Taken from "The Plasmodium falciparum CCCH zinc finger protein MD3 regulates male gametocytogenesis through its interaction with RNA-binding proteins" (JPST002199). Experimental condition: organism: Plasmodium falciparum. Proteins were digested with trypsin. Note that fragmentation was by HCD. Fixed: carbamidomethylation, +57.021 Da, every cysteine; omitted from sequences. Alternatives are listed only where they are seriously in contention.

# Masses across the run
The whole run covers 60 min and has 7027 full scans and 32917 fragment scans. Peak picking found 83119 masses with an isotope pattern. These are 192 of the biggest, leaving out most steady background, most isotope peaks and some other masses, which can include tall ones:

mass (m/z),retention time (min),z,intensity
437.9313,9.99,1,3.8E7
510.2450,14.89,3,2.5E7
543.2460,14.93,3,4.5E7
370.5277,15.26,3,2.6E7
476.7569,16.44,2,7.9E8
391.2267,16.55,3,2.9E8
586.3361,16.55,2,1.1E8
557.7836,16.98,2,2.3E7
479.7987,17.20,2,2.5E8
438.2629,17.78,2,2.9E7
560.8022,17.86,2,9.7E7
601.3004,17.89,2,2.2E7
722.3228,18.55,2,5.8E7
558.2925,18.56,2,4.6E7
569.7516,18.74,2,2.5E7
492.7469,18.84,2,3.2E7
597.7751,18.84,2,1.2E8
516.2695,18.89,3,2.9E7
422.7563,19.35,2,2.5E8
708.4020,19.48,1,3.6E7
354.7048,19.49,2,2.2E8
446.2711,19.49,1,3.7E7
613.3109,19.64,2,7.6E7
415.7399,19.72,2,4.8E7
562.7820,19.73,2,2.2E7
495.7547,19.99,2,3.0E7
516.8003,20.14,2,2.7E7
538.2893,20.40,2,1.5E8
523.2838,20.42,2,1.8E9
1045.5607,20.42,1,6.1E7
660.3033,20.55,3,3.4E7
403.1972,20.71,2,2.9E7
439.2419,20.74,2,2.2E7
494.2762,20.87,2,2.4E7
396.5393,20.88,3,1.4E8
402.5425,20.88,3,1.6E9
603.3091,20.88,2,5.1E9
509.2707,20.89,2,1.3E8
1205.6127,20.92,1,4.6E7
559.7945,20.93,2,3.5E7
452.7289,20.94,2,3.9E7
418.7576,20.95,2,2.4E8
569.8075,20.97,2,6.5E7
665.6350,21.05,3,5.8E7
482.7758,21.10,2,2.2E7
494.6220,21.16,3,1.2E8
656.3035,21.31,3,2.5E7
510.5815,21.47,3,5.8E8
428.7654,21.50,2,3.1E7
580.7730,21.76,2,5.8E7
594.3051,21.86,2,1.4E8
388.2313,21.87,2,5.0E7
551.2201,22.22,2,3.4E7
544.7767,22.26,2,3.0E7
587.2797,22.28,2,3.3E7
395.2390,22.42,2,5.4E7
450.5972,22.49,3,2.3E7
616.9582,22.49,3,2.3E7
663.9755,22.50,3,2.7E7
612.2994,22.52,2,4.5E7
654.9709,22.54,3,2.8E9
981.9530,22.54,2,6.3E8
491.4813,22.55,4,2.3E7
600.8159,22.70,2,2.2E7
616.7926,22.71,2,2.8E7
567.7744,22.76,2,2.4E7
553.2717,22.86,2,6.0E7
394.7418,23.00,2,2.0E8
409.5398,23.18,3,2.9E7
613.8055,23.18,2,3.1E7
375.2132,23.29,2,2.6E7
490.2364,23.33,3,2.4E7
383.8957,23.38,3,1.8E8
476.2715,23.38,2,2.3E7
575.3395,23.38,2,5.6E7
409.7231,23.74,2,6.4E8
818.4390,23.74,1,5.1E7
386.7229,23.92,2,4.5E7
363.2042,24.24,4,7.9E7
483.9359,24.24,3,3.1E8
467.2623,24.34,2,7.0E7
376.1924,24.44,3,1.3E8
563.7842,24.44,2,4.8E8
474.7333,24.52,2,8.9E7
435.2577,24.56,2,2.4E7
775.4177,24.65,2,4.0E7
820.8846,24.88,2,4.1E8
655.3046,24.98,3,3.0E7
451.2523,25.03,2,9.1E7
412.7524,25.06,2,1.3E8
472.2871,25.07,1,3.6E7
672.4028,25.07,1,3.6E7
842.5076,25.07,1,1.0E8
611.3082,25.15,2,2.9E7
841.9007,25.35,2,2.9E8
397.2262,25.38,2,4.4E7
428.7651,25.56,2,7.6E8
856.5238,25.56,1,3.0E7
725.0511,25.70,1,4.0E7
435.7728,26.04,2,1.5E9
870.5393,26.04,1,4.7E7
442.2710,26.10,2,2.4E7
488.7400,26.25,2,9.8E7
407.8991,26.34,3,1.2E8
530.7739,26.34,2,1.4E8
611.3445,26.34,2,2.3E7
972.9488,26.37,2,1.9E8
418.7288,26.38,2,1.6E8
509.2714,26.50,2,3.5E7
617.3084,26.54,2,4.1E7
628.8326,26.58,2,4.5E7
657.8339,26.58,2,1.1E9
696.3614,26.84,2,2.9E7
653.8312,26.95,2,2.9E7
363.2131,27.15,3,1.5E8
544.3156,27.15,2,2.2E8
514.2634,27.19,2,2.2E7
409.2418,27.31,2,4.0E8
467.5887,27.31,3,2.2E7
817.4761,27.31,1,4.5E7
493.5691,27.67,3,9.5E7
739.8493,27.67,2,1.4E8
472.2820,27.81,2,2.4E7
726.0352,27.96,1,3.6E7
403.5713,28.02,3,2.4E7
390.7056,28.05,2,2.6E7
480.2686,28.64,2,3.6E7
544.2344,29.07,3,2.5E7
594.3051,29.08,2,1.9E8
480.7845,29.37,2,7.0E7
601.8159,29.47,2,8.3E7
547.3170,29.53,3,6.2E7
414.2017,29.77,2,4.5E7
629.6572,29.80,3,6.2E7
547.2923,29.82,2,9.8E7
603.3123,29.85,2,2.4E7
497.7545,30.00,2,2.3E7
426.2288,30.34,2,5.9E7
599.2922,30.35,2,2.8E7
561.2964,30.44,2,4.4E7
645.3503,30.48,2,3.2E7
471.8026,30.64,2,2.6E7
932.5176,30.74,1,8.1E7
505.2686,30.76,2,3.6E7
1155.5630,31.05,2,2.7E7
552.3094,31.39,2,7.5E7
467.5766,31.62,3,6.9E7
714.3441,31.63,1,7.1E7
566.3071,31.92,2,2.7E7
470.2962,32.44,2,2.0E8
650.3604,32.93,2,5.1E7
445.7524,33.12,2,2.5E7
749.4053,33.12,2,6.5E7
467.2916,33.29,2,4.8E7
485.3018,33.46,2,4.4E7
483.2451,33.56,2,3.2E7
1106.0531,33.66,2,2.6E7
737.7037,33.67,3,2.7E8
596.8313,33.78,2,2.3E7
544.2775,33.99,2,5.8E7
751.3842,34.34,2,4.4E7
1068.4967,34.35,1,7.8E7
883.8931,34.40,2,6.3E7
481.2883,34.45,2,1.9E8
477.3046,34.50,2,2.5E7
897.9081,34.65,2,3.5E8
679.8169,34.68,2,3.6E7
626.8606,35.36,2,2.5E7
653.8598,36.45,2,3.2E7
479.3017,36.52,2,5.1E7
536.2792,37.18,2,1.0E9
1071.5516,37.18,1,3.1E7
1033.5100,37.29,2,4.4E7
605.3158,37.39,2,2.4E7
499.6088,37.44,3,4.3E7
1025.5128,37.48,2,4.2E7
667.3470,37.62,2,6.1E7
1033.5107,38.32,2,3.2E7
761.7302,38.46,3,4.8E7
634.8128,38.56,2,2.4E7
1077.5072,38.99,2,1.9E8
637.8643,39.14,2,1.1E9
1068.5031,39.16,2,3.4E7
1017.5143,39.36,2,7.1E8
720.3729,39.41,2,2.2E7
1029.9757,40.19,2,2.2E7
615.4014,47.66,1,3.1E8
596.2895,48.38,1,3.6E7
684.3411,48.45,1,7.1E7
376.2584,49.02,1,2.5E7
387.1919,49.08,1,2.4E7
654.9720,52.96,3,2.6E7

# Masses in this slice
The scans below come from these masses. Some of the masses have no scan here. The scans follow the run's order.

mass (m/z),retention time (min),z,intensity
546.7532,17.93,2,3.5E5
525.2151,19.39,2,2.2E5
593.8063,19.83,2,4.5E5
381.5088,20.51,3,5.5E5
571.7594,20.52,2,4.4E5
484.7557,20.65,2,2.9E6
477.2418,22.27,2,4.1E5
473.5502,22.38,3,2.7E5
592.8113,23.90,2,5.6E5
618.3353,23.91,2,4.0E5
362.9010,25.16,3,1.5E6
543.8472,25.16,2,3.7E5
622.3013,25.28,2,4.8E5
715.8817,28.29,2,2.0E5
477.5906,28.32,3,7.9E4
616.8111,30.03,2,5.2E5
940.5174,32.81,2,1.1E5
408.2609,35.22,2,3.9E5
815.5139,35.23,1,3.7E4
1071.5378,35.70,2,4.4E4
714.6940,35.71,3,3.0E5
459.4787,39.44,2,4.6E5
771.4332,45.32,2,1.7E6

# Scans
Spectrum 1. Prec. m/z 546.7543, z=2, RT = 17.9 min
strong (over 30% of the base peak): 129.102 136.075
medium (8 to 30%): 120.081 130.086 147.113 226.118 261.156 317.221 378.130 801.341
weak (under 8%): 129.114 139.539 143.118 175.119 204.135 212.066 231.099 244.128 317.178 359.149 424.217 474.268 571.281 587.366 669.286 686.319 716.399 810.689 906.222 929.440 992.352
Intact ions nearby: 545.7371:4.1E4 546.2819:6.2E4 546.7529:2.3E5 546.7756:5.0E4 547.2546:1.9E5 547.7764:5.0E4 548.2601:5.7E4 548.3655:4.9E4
Candidates:
#1 YKDDFYNK | 0.99
Ions assigned: immonium F = 120.081 | y(1)-H2O = 129.102 | y(1)-NH3 = 130.086 | immonium Y = 136.075 | y(1) = 147.113 | y(2)-NH3 = 244.128 | y(2) = 261.156 | int(DDF) = 378.130 | y(3) = 424.217 | y(4) = 571.281 | b(5) = 669.286 | y(5) = 686.319 | y(6) = 801.341 | y(7) = 929.440

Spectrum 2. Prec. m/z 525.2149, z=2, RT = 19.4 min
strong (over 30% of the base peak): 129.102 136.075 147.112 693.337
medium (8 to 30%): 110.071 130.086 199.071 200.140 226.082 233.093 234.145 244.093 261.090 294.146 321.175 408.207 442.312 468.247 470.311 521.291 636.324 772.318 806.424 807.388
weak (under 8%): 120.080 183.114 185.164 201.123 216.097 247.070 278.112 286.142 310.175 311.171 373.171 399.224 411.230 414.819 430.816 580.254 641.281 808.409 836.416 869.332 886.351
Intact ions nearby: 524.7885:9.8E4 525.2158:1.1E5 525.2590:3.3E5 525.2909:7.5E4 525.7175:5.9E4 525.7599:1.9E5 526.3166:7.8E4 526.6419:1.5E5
Candidates:
#1 YNMDDTYK | 0.99
Ions assigned: y(1)-H2O = 129.102 | y(1)-NH3 = 130.086 | immonium Y = 136.075 | y(1) = 147.112 | b(2)-NH3 = 261.090 | b(2) = 278.112 | y(2) = 310.175 | y(5) = 641.281 | y(6) = 772.318 | y(7)-NH3 = 869.332 | y(7) = 886.351
Probable second peptide in the scan: ENIGDISSSK, charge 2, m/z 525.26; its peaks: y(2) = 234.145 | b(2) = 244.093 | y(3) = 321.175 | y(4) = 408.207 | y(5) = 521.291 | y(7) = 693.337 | y(8) = 806.424

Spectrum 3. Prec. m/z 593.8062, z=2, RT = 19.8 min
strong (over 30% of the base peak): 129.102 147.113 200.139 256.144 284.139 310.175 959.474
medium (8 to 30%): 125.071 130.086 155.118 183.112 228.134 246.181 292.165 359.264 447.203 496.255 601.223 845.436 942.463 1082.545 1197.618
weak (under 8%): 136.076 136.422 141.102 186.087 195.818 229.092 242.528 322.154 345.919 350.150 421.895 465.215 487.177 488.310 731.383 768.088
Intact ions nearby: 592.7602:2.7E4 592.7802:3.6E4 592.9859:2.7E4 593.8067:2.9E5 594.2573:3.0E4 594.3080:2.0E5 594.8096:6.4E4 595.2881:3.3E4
Candidates:
#1 NINNNEEIVK | 0.99
Ions assigned: y(1)-H2O = 129.102 | y(1)-NH3 = 130.086 | y(1) = 147.113 | a(2) = 200.139 | b(2) = 228.134 | y(2) = 246.181 | y(3) = 359.264 | int(NNEE) = 487.177 | y(4) = 488.310 | y(7) = 845.436 | y(8)-NH3 = 942.463 | y(8) = 959.474

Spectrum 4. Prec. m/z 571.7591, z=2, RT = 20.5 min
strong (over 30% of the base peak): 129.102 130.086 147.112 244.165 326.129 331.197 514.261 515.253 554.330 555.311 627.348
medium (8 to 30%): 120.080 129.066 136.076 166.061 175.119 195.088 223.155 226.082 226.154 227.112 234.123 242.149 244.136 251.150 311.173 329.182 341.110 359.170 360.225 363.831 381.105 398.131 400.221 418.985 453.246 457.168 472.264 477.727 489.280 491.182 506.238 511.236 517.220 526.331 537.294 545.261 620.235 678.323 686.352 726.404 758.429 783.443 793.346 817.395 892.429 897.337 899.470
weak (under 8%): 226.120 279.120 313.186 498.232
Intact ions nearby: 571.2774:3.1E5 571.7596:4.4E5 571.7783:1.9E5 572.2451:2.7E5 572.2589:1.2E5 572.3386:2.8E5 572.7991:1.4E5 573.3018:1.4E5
Candidates:
#1 MGHMYYNVK | 0.99
Ions assigned: y(1)-H2O = 129.102 | y(1)-NH3 = 130.086 | immonium Y = 136.076 | y(1) = 147.112 | b(3) = 326.129 | y(3) = 360.225 | b(4) = 457.168 | y(7)(2+) = 477.727 | y(8)(2+) = 506.238 | b(5) = 620.235 | y(5) = 686.352 | y(6) = 817.395 | b(7) = 897.337

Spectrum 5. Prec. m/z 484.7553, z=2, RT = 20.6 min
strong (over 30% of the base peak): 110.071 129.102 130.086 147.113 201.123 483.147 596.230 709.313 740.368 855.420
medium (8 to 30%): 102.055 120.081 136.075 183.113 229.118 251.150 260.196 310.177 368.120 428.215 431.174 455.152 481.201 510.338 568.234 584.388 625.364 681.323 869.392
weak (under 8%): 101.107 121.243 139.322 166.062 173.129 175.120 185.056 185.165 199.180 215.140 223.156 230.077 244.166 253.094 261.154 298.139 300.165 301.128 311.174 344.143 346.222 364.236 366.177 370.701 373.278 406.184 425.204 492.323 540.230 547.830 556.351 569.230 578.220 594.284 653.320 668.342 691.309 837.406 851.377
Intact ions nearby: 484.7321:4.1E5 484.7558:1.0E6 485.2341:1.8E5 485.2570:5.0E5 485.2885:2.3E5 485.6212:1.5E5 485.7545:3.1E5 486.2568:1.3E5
Candidates:
#1 IDDDHLIK | 0.99
Ions assigned: immonium K = 101.107 | immonium H = 110.071 | y(1)-H2O = 129.102 | y(1)-NH3 = 130.086 | y(1) = 147.113 | a(2) = 201.123 | int(HL-CO) = 223.156 | b(2) = 229.118 | int(HL) = 251.150 | int(DH) = 253.094 | y(2) = 260.196 | b(3) = 344.143 | int(HLI) = 364.236 | int(DHL) = 366.177 | int(DDH) = 368.120 | y(6)(2+) = 370.701 | y(3) = 373.278 | y(7)(2+) = 428.215 | int(DDHL) = 481.201 | int(DDDH) = 483.147 | y(4) = 510.338 | a(5) = 568.234 | b(5)-H2O = 578.220 | b(5) = 596.230 | y(5) = 625.364 | a(6) = 681.323 | b(6)-H2O = 691.309 | b(6) = 709.313 | y(7)-H2O = 837.406 | y(7) = 855.420

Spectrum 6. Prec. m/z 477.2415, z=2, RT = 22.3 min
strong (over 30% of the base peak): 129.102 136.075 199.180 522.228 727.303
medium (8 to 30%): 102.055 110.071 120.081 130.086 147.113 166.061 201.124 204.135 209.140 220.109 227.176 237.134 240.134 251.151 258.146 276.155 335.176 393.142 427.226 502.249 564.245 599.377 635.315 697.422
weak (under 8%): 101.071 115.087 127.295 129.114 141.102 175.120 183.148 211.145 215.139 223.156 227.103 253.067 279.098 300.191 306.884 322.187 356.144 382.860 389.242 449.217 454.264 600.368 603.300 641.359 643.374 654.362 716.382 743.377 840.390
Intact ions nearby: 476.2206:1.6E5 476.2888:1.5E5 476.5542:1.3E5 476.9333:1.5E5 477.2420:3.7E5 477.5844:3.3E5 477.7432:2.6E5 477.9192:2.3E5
Candidates:
#1 IIYDNMGK | 0.99
Ions assigned: y(1)-H2O = 129.102 | y(1)-NH3 = 130.086 | immonium Y = 136.075 | y(1) = 147.113 | a(2) = 199.180 | y(2) = 204.135 | b(2) = 227.176 | y(3) = 335.176 | int(YDN) = 393.142 | y(4) = 449.217 | y(5) = 564.245 | y(6) = 727.303 | y(7) = 840.390
Probable second peptide in the scan: RSYDIPPPKLDK, charge 3, m/z 476.93; its peaks: b(4) = 522.228 | y(5) = 600.368 | b(5) = 635.315 | y(6) = 697.422

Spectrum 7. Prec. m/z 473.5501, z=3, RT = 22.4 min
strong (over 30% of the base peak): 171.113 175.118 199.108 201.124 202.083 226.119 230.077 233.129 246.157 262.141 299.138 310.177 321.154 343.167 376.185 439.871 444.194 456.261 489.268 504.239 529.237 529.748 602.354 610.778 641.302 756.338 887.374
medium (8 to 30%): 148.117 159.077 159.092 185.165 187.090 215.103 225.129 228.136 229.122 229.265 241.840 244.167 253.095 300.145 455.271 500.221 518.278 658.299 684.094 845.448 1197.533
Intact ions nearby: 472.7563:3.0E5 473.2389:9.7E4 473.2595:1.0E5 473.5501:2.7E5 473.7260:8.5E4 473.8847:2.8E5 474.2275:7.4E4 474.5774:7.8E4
Candidates:
#1 TPYGIMDHEEAR | 0.99
Ions assigned: a(2) = 171.113 | y(1) = 175.118 | b(2) = 199.108 | y(2) = 246.157 | y(5)(2+) = 321.154 | y(11)(3+) = 439.871 | y(7)(2+) = 444.194 | y(4) = 504.239 | y(9)(2+) = 529.237 | y(10)(2+) = 610.778 | y(5) = 641.302 | y(6) = 756.338 | y(7) = 887.374

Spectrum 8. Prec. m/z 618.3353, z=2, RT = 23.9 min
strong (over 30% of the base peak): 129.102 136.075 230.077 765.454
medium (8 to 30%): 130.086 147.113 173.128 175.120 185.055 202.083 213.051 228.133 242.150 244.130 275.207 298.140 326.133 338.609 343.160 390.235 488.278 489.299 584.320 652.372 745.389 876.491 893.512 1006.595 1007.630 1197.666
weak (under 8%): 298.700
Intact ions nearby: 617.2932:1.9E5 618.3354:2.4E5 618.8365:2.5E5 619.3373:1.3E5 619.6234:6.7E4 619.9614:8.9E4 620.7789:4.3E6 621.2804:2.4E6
Candidates:
#1 DNIQLYVDKK | 0.99
Ions assigned: y(1)-H2O = 129.102 | y(1)-NH3 = 130.086 | immonium Y = 136.075 | y(1) = 147.113 | a(2) = 202.083 | b(2)-NH3 = 213.051 | int(NI) = 228.133 | b(2) = 230.077 | int(IQ) = 242.150 | int(DK) = 244.130 | y(2) = 275.207 | b(3)-NH3 = 326.133 | b(3) = 343.160 | y(3) = 390.235 | y(4) = 489.299 | y(5) = 652.372 | y(6) = 765.454 | y(7)-NH3 = 876.491 | y(7) = 893.512 | y(8) = 1006.595

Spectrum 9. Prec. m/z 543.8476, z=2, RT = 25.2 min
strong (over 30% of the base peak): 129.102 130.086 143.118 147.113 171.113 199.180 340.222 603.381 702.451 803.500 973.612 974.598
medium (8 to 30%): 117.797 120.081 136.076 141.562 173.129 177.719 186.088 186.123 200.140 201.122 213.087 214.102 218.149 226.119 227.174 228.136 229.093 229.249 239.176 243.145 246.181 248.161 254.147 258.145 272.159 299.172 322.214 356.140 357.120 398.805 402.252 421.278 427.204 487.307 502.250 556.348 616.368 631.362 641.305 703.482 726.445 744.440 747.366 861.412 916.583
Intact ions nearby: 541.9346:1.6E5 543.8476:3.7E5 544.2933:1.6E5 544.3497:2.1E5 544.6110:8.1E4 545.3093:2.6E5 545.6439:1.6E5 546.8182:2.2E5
Candidates:
#1 IGITVNKLTK | 0.99
Ions assigned: y(1)-H2O = 129.102 | y(1)-NH3 = 130.086 | a(2) = 143.118 | y(1) = 147.113 | b(2) = 171.113 | y(2) = 248.161 | int(GIT) = 272.159 | y(7)(2+) = 402.252 | y(9)(2+) = 487.307 | y(5) = 603.381 | y(6) = 702.451 | b(7) = 726.445 | y(7) = 803.500 | y(8) = 916.583 | y(9) = 973.612

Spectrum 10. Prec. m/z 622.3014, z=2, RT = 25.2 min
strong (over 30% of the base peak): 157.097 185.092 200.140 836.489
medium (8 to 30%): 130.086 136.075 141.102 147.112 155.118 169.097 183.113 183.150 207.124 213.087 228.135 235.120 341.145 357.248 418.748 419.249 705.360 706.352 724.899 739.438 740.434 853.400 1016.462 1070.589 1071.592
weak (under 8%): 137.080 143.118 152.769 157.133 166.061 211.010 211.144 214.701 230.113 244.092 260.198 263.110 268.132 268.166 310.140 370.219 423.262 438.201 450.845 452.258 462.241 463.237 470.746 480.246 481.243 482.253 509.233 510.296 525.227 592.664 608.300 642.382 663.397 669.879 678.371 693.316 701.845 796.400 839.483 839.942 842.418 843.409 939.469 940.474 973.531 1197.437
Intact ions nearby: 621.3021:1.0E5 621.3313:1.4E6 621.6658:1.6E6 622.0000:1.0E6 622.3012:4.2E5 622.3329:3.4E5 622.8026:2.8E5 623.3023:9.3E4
Candidates:
#1 NIYGNGDSYLK | 0.99
Ions assigned: y(1)-NH3 = 130.086 | immonium Y = 136.075 | immonium Y M+1 = 137.080 | y(1) = 147.112 | a(2) = 200.140 | b(2) = 228.135 | y(2) = 260.198 | y(3) = 423.262 | y(4) = 510.296 | y(5)-NH3 = 608.300 | y(8) = 853.400 | y(9) = 1016.462
Probable second peptide in the scan: SPPDQPAVPHPPPSTPIK, charge 3, m/z 621.33; its peaks: b(2) = 185.092 | y(3) = 357.248 | b(5) = 525.227 | y(6) = 642.382 | b(7) = 693.316 | y(7) = 739.438 | y(8) = 836.489

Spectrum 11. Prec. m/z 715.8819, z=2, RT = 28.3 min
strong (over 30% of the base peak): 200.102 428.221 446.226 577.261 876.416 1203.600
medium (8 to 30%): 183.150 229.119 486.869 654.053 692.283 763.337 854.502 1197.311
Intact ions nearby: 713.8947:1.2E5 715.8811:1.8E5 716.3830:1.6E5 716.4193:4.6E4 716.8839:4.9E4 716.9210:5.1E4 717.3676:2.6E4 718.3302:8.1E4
Candidates:
#1 KVEVVLADMPSDK | 0.99
Ions assigned: int(VE) = 229.119 | y(4)-H2O = 428.221 | y(4) = 446.226 | y(5) = 577.261 | y(6) = 692.283 | y(7) = 763.337 | b(8) = 854.502 | y(8) = 876.416 | y(11) = 1203.600

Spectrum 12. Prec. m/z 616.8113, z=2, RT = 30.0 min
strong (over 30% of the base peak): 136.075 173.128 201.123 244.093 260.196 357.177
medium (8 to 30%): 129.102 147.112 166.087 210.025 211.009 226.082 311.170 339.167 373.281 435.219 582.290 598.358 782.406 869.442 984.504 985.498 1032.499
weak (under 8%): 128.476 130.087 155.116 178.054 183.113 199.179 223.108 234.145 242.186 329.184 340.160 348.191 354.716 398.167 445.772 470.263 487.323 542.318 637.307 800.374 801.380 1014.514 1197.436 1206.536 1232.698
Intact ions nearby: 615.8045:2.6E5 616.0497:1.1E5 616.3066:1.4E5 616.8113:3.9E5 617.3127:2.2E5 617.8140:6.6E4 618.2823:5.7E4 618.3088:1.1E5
Candidates:
#1 TVYSSIFSNSK | 0.99
Ions assigned: y(1)-H2O = 129.102 | y(1)-NH3 = 130.087 | immonium Y = 136.075 | y(1) = 147.112 | a(2) = 173.128 | b(2)-H2O = 183.113 | b(2) = 201.123 | y(2) = 234.145 | y(3) = 348.191 | y(4) = 435.219 | y(5) = 582.290 | y(7) = 782.406 | y(8) = 869.442 | y(9) = 1032.499

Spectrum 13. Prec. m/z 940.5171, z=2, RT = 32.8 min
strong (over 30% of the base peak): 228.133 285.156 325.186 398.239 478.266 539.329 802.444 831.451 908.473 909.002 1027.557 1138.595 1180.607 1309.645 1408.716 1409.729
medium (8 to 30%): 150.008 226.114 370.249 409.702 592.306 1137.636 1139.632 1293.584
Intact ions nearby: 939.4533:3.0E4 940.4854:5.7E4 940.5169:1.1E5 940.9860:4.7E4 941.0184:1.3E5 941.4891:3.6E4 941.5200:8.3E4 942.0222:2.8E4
Candidates:
#1 VANIVEVQPQPLNPAYK | 0.90
Ions assigned: int(NI) = 228.133 | b(3) = 285.156 | int(VQP) = 325.186 | b(4) = 398.239 | y(4) = 478.266 | y(5) = 592.306 | y(7) = 802.444 | y(9) = 1027.557 | y(10)-NH3 = 1138.595

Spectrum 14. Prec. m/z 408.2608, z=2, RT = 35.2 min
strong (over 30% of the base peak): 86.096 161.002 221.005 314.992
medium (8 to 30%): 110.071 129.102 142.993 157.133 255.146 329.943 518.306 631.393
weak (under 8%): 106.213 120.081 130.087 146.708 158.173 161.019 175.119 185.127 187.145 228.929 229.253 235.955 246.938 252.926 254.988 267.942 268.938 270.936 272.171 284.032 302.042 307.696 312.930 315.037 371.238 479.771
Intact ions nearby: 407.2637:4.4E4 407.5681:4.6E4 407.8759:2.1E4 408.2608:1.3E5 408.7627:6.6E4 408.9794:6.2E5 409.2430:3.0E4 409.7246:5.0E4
Candidates:
#1 ALLFVPR | 0.90
Ions assigned: immonium L/I = 86.096 | immonium F = 120.081 | a(2) = 157.133 | y(1) = 175.119 | b(2) = 185.127 | y(2)-NH3 = 255.146 | y(2) = 272.171 | y(3) = 371.238 | y(4) = 518.306 | y(5) = 631.393

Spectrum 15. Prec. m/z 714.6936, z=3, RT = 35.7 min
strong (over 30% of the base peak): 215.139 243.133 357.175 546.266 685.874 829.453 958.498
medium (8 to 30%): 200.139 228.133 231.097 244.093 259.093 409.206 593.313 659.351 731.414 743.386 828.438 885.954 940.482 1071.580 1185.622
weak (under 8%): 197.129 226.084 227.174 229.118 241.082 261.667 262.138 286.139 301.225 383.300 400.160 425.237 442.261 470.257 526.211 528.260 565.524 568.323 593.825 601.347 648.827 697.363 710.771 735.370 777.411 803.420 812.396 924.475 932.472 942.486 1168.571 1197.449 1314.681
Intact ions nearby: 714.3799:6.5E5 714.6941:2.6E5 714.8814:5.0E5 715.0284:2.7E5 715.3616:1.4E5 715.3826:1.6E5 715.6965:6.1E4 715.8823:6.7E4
Candidates:
#1 EELDGIDPSNIIDTTTRPR | 0.90
Ions assigned: a(2) = 231.097 | b(2)-H2O = 241.082 | b(2) = 259.093 | int(LDG) = 286.139 | b(5)-H2O = 526.211 | y(10)(2+) = 593.825 | y(12)(2+) = 685.874 | y(6) = 731.414 | y(13)(2+) = 743.386 | y(15)(2+) = 828.438 | y(16)(2+) = 885.954 | y(17)(2+) = 942.486

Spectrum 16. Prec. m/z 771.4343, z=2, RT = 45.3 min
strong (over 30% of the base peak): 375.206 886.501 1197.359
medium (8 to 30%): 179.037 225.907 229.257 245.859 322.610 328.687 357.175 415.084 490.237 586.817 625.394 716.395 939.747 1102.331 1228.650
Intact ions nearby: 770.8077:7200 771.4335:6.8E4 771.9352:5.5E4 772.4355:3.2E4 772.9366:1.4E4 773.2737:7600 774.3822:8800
Candidates:
#1 LSINEVGLLIDPMK | 0.90
Ions assigned: int(INE) = 357.175 | y(3) = 375.206 | y(4) = 490.237 | y(6) = 716.395 | y(8) = 886.501 | y(11) = 1228.650

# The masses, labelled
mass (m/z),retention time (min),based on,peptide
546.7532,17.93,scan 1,YKDDFYNK
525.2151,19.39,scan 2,YNMDDTYK
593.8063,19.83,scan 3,NINNNEEIVK
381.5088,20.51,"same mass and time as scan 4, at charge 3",MGHMYYNVK
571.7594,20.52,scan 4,MGHMYYNVK
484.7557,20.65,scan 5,IDDDHLIK
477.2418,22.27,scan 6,IIYDNMGK
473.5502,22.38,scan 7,TPYGIMDHEEAR
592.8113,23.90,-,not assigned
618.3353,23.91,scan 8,DNIQLYVDKK
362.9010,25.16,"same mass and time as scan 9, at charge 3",IGITVNKLTK
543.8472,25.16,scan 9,IGITVNKLTK
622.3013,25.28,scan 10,NIYGNGDSYLK
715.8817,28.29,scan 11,KVEVVLADMPSDK
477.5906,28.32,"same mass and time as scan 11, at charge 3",KVEVVLADMPSDK
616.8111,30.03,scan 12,TVYSSIFSNSK
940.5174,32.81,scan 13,VANIVEVQPQPLNPAYK
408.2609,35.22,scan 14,ALLFVPR
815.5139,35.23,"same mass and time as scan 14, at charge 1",ALLFVPR
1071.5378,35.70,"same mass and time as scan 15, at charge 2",EELDGIDPSNIIDTTTRPR
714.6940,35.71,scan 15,EELDGIDPSNIIDTTTRPR
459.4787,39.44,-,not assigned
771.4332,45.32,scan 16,LSINEVGLLIDPMK